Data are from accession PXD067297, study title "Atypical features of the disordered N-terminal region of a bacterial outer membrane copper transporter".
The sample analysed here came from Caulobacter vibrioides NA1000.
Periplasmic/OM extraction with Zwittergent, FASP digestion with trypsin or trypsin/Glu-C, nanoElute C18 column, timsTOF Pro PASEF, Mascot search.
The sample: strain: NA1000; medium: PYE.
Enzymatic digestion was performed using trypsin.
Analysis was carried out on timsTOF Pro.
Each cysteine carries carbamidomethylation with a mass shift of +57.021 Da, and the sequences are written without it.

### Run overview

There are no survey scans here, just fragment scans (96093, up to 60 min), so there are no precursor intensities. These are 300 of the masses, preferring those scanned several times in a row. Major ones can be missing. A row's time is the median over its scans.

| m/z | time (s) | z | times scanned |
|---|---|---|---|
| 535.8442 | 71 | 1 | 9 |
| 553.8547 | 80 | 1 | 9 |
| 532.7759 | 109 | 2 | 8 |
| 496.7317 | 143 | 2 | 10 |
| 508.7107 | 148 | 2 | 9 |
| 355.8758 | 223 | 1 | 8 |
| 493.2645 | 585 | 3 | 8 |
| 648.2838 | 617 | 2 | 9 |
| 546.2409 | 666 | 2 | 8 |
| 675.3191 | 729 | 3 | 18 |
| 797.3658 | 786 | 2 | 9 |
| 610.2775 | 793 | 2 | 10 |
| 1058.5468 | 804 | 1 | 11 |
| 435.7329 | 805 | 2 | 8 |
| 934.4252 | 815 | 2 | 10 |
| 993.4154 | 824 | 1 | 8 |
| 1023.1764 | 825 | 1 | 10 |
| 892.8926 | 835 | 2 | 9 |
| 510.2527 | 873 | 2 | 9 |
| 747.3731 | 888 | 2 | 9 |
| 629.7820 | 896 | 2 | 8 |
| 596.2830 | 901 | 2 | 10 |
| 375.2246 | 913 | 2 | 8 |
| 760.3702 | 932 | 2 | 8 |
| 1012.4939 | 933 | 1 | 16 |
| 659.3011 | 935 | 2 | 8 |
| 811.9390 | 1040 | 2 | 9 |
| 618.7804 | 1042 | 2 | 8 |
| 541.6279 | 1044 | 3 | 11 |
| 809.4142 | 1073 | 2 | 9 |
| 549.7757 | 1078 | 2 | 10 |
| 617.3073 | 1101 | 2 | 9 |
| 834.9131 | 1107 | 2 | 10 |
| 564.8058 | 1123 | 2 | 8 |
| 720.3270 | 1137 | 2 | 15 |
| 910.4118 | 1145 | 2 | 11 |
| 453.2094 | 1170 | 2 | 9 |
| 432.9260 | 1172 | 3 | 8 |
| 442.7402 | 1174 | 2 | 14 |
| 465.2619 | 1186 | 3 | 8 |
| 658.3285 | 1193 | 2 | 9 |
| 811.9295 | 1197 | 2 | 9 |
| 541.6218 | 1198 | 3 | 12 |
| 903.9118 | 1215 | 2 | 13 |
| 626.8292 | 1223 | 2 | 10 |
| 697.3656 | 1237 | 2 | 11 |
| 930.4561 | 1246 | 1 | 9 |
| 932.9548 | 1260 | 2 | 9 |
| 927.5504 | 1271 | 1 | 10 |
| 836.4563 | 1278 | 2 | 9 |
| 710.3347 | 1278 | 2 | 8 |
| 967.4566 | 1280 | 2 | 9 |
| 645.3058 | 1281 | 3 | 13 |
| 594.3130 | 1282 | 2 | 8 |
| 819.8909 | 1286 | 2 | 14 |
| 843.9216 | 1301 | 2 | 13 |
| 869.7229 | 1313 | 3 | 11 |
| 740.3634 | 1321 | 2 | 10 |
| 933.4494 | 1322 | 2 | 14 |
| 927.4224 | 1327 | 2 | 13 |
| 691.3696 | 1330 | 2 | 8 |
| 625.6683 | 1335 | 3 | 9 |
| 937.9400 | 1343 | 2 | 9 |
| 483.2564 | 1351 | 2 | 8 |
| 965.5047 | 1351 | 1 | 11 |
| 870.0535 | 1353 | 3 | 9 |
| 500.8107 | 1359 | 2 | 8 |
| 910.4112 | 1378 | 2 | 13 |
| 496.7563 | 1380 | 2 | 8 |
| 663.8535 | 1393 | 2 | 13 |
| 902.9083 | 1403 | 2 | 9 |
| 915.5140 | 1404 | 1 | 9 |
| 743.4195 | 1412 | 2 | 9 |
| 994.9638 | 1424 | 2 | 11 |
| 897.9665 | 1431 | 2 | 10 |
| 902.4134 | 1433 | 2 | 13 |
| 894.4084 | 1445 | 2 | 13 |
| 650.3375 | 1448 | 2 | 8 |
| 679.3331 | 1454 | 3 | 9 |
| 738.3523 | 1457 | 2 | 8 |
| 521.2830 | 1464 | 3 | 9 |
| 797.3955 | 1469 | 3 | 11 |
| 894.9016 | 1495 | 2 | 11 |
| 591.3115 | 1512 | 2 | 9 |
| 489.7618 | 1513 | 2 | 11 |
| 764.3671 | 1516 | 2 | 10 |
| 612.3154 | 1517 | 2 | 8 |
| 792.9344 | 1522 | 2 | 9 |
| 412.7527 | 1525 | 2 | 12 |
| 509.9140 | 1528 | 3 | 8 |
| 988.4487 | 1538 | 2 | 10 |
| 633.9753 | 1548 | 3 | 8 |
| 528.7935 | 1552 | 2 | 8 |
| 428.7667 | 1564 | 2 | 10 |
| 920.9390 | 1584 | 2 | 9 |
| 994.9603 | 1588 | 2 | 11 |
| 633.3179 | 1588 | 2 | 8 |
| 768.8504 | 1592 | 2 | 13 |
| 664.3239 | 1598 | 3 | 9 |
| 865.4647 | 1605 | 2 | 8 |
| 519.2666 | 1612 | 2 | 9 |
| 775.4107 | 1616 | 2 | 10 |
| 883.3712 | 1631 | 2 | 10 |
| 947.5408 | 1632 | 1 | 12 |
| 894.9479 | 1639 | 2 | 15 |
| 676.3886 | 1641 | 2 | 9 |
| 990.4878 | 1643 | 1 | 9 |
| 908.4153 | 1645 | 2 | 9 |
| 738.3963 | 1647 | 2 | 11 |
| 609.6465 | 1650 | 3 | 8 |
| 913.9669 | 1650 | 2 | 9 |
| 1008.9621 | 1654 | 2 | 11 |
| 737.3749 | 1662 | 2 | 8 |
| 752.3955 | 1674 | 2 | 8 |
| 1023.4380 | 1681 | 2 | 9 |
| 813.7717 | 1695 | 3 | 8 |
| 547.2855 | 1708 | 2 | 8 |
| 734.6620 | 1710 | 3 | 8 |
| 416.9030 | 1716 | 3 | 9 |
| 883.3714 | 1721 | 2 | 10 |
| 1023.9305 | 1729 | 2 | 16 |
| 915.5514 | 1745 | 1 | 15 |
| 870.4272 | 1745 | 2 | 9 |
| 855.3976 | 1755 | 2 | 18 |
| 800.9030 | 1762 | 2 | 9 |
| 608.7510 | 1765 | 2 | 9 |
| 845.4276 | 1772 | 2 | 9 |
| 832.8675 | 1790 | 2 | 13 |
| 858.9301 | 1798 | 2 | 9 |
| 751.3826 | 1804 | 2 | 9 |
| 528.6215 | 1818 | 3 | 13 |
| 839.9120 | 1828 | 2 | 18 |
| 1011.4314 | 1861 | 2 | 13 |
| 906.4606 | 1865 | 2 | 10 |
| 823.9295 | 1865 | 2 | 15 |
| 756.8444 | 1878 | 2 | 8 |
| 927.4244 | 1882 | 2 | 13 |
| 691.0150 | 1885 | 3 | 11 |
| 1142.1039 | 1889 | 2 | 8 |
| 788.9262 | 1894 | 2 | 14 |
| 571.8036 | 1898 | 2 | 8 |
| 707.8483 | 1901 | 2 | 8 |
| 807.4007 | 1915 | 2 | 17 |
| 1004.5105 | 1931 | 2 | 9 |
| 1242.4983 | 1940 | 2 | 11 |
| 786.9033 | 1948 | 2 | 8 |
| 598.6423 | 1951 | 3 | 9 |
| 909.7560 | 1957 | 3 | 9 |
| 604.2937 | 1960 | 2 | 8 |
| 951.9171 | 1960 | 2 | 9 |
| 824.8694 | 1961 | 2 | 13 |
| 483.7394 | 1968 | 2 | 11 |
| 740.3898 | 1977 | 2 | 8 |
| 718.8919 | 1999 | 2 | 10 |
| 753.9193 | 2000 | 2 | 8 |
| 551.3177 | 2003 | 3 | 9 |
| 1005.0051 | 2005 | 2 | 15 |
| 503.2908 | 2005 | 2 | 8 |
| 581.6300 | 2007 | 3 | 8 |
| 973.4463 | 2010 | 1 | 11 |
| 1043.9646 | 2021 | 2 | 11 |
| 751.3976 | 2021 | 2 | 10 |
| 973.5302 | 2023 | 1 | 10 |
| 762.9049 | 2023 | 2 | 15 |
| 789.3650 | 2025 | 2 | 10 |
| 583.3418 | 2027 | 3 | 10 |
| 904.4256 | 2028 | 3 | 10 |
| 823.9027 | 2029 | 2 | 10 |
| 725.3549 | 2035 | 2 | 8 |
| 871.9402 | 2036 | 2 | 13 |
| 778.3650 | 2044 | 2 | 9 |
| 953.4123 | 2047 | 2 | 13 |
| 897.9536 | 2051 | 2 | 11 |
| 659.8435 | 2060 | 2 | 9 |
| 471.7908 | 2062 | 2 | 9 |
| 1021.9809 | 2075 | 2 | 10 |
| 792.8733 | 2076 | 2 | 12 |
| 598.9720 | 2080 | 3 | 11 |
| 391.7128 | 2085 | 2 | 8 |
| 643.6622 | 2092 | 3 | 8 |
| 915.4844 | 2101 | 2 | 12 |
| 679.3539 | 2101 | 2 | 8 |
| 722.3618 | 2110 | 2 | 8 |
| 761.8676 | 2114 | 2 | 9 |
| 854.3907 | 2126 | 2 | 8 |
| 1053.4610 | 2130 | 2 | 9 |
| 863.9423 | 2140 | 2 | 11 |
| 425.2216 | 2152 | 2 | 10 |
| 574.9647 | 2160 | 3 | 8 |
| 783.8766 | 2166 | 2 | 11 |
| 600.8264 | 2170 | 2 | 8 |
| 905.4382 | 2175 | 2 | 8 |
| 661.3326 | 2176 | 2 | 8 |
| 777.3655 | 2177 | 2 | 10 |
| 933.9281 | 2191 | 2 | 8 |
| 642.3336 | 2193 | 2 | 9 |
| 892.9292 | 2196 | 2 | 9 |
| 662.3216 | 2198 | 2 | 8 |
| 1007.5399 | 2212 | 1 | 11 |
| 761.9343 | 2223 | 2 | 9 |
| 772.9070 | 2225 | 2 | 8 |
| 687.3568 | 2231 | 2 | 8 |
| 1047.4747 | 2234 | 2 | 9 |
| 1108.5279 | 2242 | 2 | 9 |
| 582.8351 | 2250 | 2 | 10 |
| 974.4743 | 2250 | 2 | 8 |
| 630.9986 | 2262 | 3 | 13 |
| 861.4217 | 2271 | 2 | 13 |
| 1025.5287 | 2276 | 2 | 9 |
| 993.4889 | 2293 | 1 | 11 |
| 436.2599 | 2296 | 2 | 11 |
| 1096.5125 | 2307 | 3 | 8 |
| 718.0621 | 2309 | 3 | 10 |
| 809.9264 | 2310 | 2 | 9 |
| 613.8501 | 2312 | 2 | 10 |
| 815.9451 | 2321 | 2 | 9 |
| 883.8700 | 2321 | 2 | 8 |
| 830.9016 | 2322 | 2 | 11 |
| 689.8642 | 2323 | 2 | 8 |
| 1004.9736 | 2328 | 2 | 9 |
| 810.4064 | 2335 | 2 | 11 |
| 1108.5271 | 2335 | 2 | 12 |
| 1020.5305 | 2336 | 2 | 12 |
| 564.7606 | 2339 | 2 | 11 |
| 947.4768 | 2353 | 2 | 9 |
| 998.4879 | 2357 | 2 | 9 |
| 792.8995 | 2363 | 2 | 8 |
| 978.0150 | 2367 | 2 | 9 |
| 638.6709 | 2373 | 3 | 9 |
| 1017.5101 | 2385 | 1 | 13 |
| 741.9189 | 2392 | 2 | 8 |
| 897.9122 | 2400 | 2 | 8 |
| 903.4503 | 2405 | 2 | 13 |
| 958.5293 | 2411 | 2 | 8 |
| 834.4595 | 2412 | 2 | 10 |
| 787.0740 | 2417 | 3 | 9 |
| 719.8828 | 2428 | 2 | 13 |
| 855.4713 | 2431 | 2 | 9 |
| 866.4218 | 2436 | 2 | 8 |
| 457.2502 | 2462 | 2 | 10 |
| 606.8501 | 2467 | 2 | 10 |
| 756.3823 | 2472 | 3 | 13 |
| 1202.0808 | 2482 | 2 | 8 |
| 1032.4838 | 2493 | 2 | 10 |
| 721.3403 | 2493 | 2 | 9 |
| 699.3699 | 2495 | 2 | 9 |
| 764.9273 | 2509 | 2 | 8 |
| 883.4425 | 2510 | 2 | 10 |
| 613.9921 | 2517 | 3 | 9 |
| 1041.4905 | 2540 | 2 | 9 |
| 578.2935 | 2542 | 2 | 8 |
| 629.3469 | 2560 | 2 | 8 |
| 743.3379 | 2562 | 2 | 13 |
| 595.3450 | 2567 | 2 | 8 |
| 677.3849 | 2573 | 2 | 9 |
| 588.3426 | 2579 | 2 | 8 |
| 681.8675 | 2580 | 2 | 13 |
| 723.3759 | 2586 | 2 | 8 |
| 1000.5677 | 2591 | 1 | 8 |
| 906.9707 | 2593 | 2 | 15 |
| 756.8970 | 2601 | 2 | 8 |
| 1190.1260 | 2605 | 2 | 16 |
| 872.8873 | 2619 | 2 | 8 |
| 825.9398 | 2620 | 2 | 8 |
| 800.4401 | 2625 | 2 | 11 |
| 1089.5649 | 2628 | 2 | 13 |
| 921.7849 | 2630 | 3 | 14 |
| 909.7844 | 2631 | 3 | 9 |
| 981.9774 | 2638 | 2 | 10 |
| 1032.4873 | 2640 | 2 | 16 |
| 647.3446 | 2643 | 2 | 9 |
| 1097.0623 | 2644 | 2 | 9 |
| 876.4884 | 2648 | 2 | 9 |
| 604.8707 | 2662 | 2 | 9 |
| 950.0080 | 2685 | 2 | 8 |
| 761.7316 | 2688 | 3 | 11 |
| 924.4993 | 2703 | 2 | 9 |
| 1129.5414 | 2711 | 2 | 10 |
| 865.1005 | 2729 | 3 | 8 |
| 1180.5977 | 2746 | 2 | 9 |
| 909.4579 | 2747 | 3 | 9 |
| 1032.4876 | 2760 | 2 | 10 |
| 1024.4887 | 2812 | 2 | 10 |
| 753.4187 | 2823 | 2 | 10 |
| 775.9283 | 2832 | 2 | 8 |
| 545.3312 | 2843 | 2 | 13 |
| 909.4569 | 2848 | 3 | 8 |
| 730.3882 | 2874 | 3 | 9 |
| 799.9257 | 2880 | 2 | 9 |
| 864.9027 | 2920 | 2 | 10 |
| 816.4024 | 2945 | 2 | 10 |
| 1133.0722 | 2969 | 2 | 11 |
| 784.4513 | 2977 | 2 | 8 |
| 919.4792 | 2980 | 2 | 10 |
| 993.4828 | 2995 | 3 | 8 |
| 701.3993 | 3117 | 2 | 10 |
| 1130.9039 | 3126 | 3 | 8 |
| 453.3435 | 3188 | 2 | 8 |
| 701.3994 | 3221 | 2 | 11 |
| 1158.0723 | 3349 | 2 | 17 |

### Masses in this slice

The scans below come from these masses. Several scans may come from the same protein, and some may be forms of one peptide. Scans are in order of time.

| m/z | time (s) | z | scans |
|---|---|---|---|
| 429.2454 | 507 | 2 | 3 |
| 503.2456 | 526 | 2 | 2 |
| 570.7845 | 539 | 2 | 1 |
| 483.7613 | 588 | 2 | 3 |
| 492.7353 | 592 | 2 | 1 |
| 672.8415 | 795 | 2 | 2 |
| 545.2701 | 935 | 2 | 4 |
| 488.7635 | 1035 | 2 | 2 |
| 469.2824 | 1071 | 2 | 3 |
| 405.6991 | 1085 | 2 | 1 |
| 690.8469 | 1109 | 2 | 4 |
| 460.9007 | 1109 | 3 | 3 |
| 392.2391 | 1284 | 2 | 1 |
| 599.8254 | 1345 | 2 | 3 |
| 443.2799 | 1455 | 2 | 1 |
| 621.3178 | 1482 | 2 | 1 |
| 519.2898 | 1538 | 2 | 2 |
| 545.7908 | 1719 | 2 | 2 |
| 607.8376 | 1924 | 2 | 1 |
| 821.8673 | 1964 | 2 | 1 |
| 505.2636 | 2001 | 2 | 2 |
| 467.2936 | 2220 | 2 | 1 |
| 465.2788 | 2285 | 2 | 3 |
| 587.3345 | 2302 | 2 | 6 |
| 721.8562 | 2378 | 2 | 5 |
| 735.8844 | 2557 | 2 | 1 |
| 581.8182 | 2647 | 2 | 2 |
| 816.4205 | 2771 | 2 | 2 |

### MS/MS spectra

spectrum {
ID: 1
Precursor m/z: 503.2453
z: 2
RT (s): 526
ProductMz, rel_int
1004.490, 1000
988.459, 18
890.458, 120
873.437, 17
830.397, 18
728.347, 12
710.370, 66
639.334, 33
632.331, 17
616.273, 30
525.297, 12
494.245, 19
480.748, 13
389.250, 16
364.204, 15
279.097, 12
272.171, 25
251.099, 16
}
ID: DYANNRPR
How sure: fairly confident, 90%
Could also be: none found
Identified fragments:
272.171	y2
364.204	y6^2
890.458	y7
279.097	b2
525.297	y4-NH3
639.334	y5-NH3
710.370	y6-NH3
873.437	y7-NH3
251.099	a2
494.245	precursor-H2O^2

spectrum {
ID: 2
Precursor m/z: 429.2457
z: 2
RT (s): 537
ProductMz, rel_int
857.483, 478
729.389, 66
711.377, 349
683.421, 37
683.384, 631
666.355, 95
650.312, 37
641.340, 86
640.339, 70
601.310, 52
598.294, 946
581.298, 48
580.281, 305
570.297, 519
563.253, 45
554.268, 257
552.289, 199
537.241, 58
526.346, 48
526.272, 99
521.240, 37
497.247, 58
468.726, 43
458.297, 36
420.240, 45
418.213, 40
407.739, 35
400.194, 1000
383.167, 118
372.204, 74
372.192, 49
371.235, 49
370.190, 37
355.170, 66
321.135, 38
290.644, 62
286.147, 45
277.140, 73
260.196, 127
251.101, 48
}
ID: RENPTIK
How sure: fairly confident, 95%
Could also be: none found
Identified fragments:
260.196	y2
458.297	y4
286.147	b2
400.194	b3
497.247	b4
598.294	b5
711.377	b6
383.167	b3-NH3
580.281	b5-H2O
290.644	b5-H2O^2
570.297	a5
683.384	a6
420.240	precursor-H2O^2
857.483	precursor

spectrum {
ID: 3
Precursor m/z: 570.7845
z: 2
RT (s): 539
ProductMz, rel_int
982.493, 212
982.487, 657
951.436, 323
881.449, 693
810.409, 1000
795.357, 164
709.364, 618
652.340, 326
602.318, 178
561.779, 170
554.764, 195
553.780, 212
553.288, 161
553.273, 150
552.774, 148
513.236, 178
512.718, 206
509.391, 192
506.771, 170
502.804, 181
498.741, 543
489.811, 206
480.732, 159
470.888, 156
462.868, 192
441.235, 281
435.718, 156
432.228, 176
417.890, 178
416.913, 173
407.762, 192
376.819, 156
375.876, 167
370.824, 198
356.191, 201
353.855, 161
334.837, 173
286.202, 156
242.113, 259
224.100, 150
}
ID: GTTATGADYKR
How sure: confident, 99%
Could also be: none found
Identified fragments:
652.340	y5
709.364	y6
810.409	y7
881.449	y8
982.493	y9
432.228	y8-H2O^2
242.113	b3-H2O
561.779	precursor-H2O^2

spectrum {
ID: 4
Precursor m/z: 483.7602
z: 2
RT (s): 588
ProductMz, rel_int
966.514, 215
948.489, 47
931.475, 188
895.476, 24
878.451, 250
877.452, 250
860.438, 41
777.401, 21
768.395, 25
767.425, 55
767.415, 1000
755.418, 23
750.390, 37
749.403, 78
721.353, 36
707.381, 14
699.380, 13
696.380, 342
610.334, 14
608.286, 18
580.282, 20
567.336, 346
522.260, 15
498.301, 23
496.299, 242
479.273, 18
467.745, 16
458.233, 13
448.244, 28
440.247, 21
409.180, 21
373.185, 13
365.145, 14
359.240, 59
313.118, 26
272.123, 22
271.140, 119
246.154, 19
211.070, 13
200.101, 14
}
ID: AQAEAHLAR
How sure: confident, 99%
Could also be: none found
Identified fragments:
246.154	y2
359.240	y3
496.299	y4
567.336	y5
696.380	y6
767.415	y7
895.476	y8
448.244	y8^2
200.101	b2
271.140	b3
608.286	b6
721.353	b7
479.273	y4-NH3
749.403	y7-H2O
750.390	y7-NH3
877.452	y8-H2O
878.451	y8-NH3
580.282	a6
966.514	precursor
272.123	internal AEA
409.180	internal AEAH

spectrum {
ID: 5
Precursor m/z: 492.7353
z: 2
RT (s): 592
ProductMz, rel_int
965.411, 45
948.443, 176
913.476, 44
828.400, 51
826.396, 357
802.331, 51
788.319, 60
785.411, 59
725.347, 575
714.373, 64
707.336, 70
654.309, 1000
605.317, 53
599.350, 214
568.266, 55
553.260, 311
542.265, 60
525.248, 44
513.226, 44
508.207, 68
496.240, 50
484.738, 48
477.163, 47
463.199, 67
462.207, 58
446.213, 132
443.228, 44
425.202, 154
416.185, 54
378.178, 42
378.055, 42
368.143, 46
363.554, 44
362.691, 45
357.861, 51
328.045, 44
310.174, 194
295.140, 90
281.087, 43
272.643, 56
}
Compared with scan 3, the neutral mass is about 156.10 Da lighter. Shifted by that mass: scan 3's y5 to 496.240 (y4 here), y6 to 553.260 (y5 here), y7 to 654.309 (y6 here), y8 to 725.347 (y7 here), y9 to 826.396 (y8 here).
ID: GTTATGADYK
How sure: confident, 99%
Could also be: none found
Identified fragments:
310.174	y2
425.202	y3
496.240	y4
553.260	y5
654.309	y6
725.347	y7
826.396	y8
707.336	y7-H2O

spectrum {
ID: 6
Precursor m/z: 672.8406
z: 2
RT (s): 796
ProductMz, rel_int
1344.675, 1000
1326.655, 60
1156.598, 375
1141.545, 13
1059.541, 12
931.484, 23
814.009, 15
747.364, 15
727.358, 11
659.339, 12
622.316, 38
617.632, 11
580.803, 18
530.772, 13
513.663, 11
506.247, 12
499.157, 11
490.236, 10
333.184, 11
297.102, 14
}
ID: TSPQALEREEGK
How sure: confident, 99%
Could also be: none found
Identified fragments:
747.364	y6
931.484	y8
1059.541	y9
1156.598	y10
622.316	y11^2
727.358	b7
1141.545	b10
1344.675	precursor

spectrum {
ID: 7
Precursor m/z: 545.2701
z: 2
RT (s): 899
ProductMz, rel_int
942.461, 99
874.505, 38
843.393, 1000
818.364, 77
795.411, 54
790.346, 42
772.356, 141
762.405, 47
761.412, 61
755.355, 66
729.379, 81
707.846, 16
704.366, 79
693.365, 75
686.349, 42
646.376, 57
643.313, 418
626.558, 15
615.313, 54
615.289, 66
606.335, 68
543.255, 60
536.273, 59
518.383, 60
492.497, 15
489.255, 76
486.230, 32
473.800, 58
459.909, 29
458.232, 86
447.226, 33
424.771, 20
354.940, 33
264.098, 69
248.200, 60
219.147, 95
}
ID: FVAEGQGEPR
How sure: confident, 99%
Could also be: none found
Identified fragments:
458.232	y4
643.313	y6
772.356	y7
843.393	y8
942.461	y9
447.226	b4
818.364	b8
486.230	b5-H2O
219.147	a2

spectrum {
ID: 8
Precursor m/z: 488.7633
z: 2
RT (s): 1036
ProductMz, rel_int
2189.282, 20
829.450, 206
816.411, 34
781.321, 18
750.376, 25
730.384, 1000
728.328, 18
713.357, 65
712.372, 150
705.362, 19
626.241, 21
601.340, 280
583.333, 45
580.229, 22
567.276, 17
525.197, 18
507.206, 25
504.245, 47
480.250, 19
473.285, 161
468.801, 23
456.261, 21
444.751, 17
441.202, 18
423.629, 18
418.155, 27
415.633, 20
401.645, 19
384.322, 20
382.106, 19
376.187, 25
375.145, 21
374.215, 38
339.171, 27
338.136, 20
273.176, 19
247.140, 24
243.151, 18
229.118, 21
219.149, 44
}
ID: FVEQVQAR
How sure: confident, 99%
Could also be: none found
Identified fragments:
374.215	y3
473.285	y4
601.340	y5
730.384	y6
829.450	y7
247.140	b2
376.187	b3
504.245	b4
456.261	y4-NH3
712.372	y6-H2O
713.357	b6-H2O
219.149	a2
480.250	precursor-NH3^2
229.118	internal VE

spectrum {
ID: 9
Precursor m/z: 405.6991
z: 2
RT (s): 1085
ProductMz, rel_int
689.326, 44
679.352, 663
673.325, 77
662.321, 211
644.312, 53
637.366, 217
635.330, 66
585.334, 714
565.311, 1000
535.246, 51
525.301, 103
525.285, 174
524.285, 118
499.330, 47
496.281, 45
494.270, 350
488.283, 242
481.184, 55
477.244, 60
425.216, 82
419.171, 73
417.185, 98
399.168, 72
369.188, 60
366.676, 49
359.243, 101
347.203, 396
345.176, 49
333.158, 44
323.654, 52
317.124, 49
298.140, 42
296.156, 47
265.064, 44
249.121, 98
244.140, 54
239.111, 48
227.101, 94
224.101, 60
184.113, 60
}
ID: MNAFTAR
How sure: confident, 99%
Could also be: none found
Identified fragments:
347.203	y3
494.270	y4
565.311	y5
679.352	y6
317.124	b3
477.244	y4-NH3
662.321	y6-NH3
249.121	internal FT

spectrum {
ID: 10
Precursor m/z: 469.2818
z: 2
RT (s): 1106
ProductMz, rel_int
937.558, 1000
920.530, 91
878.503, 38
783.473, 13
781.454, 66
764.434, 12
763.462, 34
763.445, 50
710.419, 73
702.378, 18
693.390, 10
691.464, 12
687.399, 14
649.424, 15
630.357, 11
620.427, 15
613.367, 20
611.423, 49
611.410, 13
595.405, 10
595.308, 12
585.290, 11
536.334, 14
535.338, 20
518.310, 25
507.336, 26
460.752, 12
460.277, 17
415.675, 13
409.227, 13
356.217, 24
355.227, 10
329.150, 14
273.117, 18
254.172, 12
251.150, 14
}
ID: RAPPILDR
How sure: confident, 99%
Could also be: none found
Identified fragments:
613.367	y5
710.419	y6
781.454	y7
535.338	b5
763.445	b7
273.117	y2-NH3
693.390	y6-NH3
764.434	y7-NH3
518.310	b5-NH3
507.336	a5
460.277	precursor-H2O^2
937.558	precursor

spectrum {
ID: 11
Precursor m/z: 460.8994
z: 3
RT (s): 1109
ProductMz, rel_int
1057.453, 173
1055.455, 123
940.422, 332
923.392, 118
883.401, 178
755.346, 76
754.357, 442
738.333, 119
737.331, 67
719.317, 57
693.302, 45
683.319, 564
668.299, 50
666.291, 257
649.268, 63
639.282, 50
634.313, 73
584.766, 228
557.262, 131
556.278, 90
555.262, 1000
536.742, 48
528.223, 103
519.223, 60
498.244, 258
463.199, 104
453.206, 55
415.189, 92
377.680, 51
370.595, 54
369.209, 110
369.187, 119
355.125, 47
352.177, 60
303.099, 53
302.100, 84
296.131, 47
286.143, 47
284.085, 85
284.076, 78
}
ID: LVLDGEAQGEGHR
How sure: confident, 99%
Could also be: none found
Identified fragments:
498.244	y4
555.262	y5
683.319	y6
754.357	y7
377.680	y7^2
883.401	y8
940.422	y9
1055.455	y10
528.223	y10^2
584.766	y11^2
634.313	y12^2
352.177	y3-NH3
666.291	y6-NH3
737.331	y7-NH3
923.392	y9-NH3
519.223	y10-H2O^2

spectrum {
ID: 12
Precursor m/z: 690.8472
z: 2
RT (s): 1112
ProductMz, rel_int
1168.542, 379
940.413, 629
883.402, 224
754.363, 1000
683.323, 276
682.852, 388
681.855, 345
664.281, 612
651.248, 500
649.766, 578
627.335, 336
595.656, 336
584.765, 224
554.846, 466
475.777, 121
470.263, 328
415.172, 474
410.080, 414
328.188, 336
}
The same neutral mass as scan 11, in a different charge state and at about the same time. Shared peaks include scan 11's y6, y7, y8, y9 and y11^2.
ID: LVLDGEAQGEGHR
How sure: fairly confident, 90%
Could also be: none found
Identified fragments:
683.323	y6
754.363	y7
883.402	y8
940.413	y9
1168.542	y11
584.765	y11^2
627.335	b6
681.855	precursor-H2O^2
328.188	internal VLD

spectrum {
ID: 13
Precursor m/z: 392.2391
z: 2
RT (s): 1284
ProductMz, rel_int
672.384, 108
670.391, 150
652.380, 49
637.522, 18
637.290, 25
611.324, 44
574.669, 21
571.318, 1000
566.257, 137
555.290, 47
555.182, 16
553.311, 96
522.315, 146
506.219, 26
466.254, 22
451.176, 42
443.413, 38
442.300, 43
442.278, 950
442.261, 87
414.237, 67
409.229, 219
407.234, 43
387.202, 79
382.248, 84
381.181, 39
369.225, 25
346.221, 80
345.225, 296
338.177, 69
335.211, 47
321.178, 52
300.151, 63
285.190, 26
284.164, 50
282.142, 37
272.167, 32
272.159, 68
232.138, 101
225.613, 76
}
ID: LVEPIGR
How sure: confident, 99%
Could also be: none found
Identified fragments:
232.138	y2
345.225	y3
442.278	y4
571.318	y5
670.391	y6
553.311	y5-H2O
652.380	y6-H2O

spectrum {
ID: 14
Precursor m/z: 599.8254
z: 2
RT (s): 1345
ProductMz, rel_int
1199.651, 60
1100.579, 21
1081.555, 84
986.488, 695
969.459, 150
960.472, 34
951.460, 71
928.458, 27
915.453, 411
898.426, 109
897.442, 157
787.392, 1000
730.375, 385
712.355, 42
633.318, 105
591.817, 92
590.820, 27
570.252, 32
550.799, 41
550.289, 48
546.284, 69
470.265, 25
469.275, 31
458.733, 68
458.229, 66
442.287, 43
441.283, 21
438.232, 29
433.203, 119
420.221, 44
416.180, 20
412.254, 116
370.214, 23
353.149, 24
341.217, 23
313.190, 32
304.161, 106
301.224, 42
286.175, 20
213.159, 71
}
ID: VLAQGPSIEER
How sure: confident, 99%
Could also be: none found
Identified fragments:
304.161	y2
433.203	y3
546.284	y4
633.318	y5
730.375	y6
787.392	y7
915.453	y8
458.229	y8^2
986.488	y9
550.289	y10^2
213.159	b2
412.254	b4
469.275	b5
416.180	y3-NH3
712.355	y6-H2O
897.442	y8-H2O
898.426	y8-NH3
969.459	y9-NH3
1081.555	y10-H2O
441.283	a5
590.820	precursor-H2O^2
458.733	y8^2 13C

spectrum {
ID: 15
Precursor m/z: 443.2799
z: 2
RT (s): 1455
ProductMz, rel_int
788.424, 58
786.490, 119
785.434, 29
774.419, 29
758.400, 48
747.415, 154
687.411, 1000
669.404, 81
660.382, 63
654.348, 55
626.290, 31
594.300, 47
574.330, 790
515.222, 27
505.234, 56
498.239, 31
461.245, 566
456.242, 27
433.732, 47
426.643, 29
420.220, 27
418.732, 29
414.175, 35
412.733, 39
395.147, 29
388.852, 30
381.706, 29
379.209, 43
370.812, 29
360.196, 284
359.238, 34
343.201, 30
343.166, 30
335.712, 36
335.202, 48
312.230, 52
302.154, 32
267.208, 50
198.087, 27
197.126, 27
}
ID: VVIITGAGR
How sure: confident, 99%
Could also be: none found
Identified fragments:
360.196	y4
461.245	y5
574.330	y6
687.411	y7
786.490	y8
312.230	b3
343.166	y4-NH3
669.404	y7-H2O
335.202	y7-H2O^2

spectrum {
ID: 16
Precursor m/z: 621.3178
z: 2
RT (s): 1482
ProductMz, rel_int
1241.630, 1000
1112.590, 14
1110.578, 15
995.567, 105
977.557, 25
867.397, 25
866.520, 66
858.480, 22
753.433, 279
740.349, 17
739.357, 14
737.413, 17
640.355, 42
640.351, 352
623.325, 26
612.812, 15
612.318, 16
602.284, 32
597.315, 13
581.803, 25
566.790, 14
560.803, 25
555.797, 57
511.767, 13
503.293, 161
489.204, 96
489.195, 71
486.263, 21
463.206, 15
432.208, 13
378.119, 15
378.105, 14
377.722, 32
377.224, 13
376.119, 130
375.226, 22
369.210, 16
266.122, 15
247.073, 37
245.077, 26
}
ID: MDEIIHQSLR
How sure: confident, 99%
Could also be: none found
Identified fragments:
503.293	y4
640.351	y5
753.433	y6
377.224	y6^2
866.520	y7
995.567	y8
1110.578	y9
555.797	y9^2
247.073	b2
376.119	b3
489.204	b4
602.284	b5
739.357	b6
867.397	b7
486.263	y4-NH3
623.325	y5-NH3
977.557	y8-H2O
612.318	precursor-H2O^2
612.812	precursor-NH3^2
1241.630	precursor
245.077	internal DE
266.122	internal HQ

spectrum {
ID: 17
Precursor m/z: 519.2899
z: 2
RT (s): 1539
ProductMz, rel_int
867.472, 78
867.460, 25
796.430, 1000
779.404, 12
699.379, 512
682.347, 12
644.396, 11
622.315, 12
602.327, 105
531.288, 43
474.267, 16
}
ID: GLAPPAGGLER
How sure: confident, 99%
Could also be: none found
Identified fragments:
474.267	y4
531.288	y5
602.327	y6
699.379	y7
796.430	y8
867.472	y9
682.347	y7-NH3
779.404	y8-NH3

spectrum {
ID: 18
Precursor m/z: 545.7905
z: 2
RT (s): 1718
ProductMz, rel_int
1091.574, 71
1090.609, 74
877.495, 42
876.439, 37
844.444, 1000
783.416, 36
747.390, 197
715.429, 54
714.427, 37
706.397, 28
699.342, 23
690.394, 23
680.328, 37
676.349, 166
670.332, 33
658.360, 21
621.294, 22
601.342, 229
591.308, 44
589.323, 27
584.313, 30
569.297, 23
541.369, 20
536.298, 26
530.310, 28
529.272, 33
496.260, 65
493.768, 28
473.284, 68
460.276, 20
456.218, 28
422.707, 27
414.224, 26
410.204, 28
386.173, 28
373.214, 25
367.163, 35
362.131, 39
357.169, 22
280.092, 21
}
ID: VFPASEALEK
How sure: confident, 99%
Could also be: none found
Identified fragments:
460.276	y4
589.323	y5
676.349	y6
747.390	y7
844.444	y8
496.260	y9^2
569.297	internal PASEAL

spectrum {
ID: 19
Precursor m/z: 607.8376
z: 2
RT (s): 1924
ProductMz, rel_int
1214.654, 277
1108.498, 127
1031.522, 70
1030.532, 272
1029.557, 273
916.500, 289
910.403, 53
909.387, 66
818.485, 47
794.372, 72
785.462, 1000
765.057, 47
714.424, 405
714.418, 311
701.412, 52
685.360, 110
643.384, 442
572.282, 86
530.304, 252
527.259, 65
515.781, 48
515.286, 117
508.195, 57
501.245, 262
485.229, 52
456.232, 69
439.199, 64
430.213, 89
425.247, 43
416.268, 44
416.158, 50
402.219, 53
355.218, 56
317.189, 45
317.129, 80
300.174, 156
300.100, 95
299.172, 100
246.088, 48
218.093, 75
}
ID: LANMAAINVAAR
How sure: confident, 99%
Could also be: none found
Identified fragments:
317.189	y3
416.268	y4
530.304	y5
643.384	y6
714.424	y7
785.462	y8
916.500	y9
1030.532	y10
515.781	y10^2
299.172	b3
430.213	b4
501.245	b5
572.282	b6
685.360	b7
402.219	a4
218.093	internal NM-CO
246.088	internal NM
317.129	internal ANM

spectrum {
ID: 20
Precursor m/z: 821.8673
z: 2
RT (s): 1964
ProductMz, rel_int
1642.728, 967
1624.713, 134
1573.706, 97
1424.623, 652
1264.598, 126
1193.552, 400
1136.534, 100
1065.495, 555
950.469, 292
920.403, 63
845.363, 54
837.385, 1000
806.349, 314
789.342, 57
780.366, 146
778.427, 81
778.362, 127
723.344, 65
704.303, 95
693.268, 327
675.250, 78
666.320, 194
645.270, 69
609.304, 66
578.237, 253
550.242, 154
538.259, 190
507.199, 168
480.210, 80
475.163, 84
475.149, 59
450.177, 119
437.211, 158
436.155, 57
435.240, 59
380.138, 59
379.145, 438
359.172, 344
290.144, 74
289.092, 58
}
ID: AFCAGADLGGGGATFDR
How sure: confident, 99%
Could also be: none found
Identified fragments:
290.144	y2
437.211	y3
538.259	y4
609.304	y5
666.320	y6
723.344	y7
780.366	y8
837.385	y9
950.469	y10
1065.495	y11
1136.534	y12
1193.552	y13
1264.598	y14
1424.623	y15
379.145	b3
450.177	b4
507.199	b5
578.237	b6
693.268	b7
806.349	b8
920.403	b10
704.303	y15-NH3^2
675.250	b7-H2O
845.363	b9-H2O
550.242	a6
1642.728	precursor

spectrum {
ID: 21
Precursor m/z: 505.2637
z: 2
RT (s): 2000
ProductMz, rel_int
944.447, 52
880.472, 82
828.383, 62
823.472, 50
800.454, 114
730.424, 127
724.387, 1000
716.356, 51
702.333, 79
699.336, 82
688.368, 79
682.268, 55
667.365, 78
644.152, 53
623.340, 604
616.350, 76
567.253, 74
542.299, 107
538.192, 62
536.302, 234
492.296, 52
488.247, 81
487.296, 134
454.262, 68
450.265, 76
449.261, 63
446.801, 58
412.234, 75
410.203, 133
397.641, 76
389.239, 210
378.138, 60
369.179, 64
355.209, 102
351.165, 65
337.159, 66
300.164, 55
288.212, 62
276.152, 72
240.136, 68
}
ID: EGVTSFLEK
How sure: confident, 99%
Could also be: none found
Identified fragments:
276.152	y2
389.239	y3
536.302	y4
623.340	y5
724.387	y6
823.472	y7
412.234	y7^2
880.472	y8
369.179	b4-H2O
716.356	b7-H2O

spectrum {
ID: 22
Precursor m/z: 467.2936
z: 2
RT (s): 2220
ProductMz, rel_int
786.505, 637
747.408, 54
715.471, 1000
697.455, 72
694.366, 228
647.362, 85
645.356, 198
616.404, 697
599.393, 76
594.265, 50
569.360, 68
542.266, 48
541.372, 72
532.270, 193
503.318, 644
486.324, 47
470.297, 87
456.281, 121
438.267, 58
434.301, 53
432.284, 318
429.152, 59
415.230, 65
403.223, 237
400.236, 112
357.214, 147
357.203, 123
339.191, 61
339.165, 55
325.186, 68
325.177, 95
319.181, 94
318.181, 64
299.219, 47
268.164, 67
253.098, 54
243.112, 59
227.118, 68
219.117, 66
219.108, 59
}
ID: FAVIATALK
How sure: confident, 99%
Could also be: none found
Identified fragments:
432.284	y4
503.318	y5
616.404	y6
715.471	y7
786.505	y8
219.117	b2
318.181	b3
697.455	y7-H2O
357.214	internal IATA

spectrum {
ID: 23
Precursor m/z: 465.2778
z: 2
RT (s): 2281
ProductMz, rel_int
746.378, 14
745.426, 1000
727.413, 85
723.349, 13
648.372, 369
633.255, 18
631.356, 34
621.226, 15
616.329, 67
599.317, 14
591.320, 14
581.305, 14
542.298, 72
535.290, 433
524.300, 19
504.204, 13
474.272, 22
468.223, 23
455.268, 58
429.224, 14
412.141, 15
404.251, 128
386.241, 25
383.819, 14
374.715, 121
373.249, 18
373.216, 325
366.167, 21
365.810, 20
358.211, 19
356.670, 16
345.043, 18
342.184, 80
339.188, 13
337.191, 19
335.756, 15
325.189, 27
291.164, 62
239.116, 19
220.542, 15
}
ID: ALPLMLSGK
How sure: confident, 99%
Could also be: none found
Identified fragments:
291.164	y3
404.251	y4
535.290	y5
648.372	y6
745.426	y7
373.216	y7^2
386.241	y4-H2O
727.413	y7-H2O
342.184	internal PLM
455.268	internal LPLM
542.298	internal PLMLS
599.317	internal PLMLSG

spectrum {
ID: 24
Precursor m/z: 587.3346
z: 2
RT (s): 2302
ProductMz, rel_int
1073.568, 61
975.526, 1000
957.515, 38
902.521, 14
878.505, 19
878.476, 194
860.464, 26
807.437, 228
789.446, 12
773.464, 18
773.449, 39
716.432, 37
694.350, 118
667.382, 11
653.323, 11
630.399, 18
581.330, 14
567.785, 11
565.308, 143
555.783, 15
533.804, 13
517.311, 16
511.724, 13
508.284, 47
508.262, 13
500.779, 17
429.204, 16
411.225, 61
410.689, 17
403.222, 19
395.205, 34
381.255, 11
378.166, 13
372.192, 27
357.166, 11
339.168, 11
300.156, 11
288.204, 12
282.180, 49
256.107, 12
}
ID: VVPALEGLGYR
How sure: confident, 99%
Could also be: none found
Identified fragments:
395.205	y3
508.284	y4
565.308	y5
694.350	y6
807.437	y7
878.476	y8
975.526	y9
339.168	y6-NH3^2
860.464	y8-H2O
957.515	y9-H2O
282.180	internal PAL
300.156	internal LEG
411.225	internal PALE
581.330	internal PALEGL

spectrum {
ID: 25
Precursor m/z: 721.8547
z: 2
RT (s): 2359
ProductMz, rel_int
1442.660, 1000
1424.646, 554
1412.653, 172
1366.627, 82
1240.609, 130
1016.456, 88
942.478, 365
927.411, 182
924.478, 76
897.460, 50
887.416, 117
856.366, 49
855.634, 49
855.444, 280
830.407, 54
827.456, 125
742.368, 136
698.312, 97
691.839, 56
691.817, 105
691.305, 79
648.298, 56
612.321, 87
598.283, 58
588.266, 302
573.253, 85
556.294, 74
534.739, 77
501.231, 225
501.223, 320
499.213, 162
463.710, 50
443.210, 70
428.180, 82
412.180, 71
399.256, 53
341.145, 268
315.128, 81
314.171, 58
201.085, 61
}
ID: EALIEEGLSPAGDAA
How sure: confident, 99%
Could also be: none found
Identified fragments:
501.231	y6
588.266	y7
887.416	y10
1016.456	y11
201.085	b2
314.171	b3
556.294	b5
742.368	b7
855.444	b8
942.478	b9
315.128	y4-H2O
924.478	b9-H2O
827.456	a8
341.145	internal PAGD
412.180	internal PAGDA

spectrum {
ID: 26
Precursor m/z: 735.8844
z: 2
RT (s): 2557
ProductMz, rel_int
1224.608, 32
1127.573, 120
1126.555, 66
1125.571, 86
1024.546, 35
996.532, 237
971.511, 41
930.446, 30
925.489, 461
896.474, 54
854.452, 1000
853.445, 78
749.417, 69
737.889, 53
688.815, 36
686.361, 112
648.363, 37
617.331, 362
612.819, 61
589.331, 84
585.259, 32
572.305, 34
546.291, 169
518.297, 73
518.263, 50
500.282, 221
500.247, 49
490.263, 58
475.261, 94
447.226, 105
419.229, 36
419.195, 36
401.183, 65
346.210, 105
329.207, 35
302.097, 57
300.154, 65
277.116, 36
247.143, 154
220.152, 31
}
ID: FVVEAAPAWPVER
How sure: fairly confident, 90%
Could also be: none found
Identified fragments:
500.282	y4
686.361	y5
854.452	y7
925.489	y8
996.532	y9
1125.571	y10
612.819	y11^2
247.143	b2
346.210	b3
475.261	b4
546.291	b5
617.331	b6
971.511	b9
518.297	a5
589.331	a6
300.154	internal VEA

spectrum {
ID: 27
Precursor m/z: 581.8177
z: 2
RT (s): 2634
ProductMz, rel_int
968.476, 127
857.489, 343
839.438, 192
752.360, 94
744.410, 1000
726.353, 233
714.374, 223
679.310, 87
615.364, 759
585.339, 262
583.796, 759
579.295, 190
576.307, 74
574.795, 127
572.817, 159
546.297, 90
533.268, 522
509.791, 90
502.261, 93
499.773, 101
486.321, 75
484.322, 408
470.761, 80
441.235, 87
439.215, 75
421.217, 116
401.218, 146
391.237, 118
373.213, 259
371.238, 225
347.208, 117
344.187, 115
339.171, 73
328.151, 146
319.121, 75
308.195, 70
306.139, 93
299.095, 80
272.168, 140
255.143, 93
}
ID: FGTLEMIVPR
How sure: confident, 99%
Could also be: none found
Identified fragments:
272.168	y2
371.238	y3
484.322	y4
615.364	y5
744.410	y6
857.489	y7
306.139	b3
679.310	b6
255.143	y2-NH3
470.761	y8-H2O^2
499.773	y9-NH3^2
401.218	b4-H2O
572.817	precursor-H2O^2

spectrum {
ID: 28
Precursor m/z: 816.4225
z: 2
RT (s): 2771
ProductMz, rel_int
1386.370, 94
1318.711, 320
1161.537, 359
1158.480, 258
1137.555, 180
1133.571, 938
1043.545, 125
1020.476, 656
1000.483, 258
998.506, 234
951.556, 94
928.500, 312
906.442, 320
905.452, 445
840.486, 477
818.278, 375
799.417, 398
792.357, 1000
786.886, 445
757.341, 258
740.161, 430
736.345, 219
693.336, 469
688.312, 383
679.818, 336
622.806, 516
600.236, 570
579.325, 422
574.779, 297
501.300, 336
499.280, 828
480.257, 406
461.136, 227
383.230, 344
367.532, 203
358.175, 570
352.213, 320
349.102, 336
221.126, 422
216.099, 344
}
ID: TNVLAIDLGTSEGWR
How sure: fairly confident, 90%
Could also be: none found
Identified fragments:
792.357	y7
905.452	y8
1020.476	y9
1133.571	y10
216.099	b2
840.486	b8

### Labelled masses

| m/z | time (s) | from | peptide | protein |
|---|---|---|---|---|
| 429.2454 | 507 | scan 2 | RENPTIK | Sphingosine kinase/diacylglycerol kinase-related protein (A0A0H3C600) |
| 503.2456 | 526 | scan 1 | DYANNRPR | MarR/EmrR family transcriptional regulator (A0A0H3C5Y3) |
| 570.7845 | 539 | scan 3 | GTTATGADYKR | Glutathione S-transferase (A0A0H3CAN7) |
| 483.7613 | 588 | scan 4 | AQAEAHLAR | Glutathione S-transferase (A0A0H3CAN7) |
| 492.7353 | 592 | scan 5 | GTTATGADYK | Glutathione S-transferase (A0A0H3CAN7) |
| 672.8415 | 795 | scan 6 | TSPQALEREEGK | Enoyl-CoA hydratase (A0A0H3C8D1) |
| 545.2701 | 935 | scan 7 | FVAEGQGEPR | Ribonuclease, CafA family (A0A0H3C9R2) |
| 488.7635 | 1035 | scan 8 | FVEQVQAR | Glutathione S-transferase (A0A0H3CAN7) |
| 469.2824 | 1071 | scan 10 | RAPPILDR | Ribonuclease, CafA family (A0A0H3C9R2) |
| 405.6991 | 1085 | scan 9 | MNAFTAR | Enoyl-CoA hydratase (A0A0H3C8D1) |
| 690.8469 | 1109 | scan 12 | LVLDGEAQGEGHR | Sphingosine kinase/diacylglycerol kinase-related protein (A0A0H3C600) |
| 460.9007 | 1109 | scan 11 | LVLDGEAQGEGHR | Sphingosine kinase/diacylglycerol kinase-related protein (A0A0H3C600) |
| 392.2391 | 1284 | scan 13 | LVEPIGR | Sphingosine kinase/diacylglycerol kinase-related protein (A0A0H3C600) |
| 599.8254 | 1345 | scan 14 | VLAQGPSIEER | Ribonuclease, CafA family (A0A0H3C9R2) |
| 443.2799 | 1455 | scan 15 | VVIITGAGR | Enoyl-CoA hydratase (A0A0H3C8D1) |
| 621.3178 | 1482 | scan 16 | MDEIIHQSLR | MarR/EmrR family transcriptional regulator (A0A0H3C5Y3) |
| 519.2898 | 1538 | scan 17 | GLAPPAGGLER | Glutathione S-transferase (A0A0H3CAN7) |
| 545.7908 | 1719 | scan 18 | VFPASEALEK | Enoyl-CoA hydratase (A0A0H3C8D1) |
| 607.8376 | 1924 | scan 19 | LANMAAINVAAR | Ribonuclease, CafA family (A0A0H3C9R2) |
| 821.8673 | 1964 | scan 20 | AFCAGADLGGGGATFDR | Enoyl-CoA hydratase (A0A0H3C8D1) |
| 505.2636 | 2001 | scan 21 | EGVTSFLEK | Enoyl-CoA hydratase (A0A0H3C8D1) |
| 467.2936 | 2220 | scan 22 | FAVIATALK | Sphingosine kinase/diacylglycerol kinase-related protein (A0A0H3C600) |
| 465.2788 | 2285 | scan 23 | ALPLMLSGK | Sphingosine kinase/diacylglycerol kinase-related protein (A0A0H3C600) |
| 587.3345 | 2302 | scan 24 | VVPALEGLGYR | Sphingosine kinase/diacylglycerol kinase-related protein (A0A0H3C600) |
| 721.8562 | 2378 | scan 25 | EALIEEGLSPAGDAA | Glutathione S-transferase (A0A0H3CAN7) |
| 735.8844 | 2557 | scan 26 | FVVEAAPAWPVER | Ribonuclease, CafA family (A0A0H3C9R2) |
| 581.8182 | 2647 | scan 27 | FGTLEMIVPR | Ribonuclease, CafA family (A0A0H3C9R2) |
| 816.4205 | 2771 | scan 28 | TNVLAIDLGTSEGWR | Sphingosine kinase/diacylglycerol kinase-related protein (A0A0H3C600) |

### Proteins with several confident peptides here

- Scans 1 and 16: 2 peptides of MarR/EmrR family transcriptional regulator (CCNA_00924, A0A0H3C5Y3). These scans cover residues 1-10 and 59-66 of its 92 residues.
- Scans 2, 11, 12, 13, 22, 23, 24 and 28: 7 peptides of Sphingosine kinase/diacylglycerol kinase-related protein (CCNA_01218, A0A0H3C600). These scans cover residues 55-61, 114-128, 138-144, 219-240 and 271-290 of its 330 residues.
- Scans 3, 4, 5, 8, 17 and 25: 6 peptides of Glutathione S-transferase (CCNA_03068, A0A0H3CAN7). These scans cover residues 35-45, 81-91, 124-132, 183-190 and 195-209 of its 209 residues.
- Scans 6, 9, 15, 18, 20 and 21: 6 peptides of Enoyl-CoA hydratase (CCNA_00996, A0A0H3C8D1). These scans cover residues 28-34, 54-91, 181-190 and 260-268 of its 294 residues.
- Scans 7, 10, 14, 19, 26 and 27: 6 peptides of Ribonuclease, CafA family (CCNA_02426, A0A0H3C9R2). These scans cover residues 109-129, 198-209, 257-274 and 335-347 of its 353 residues.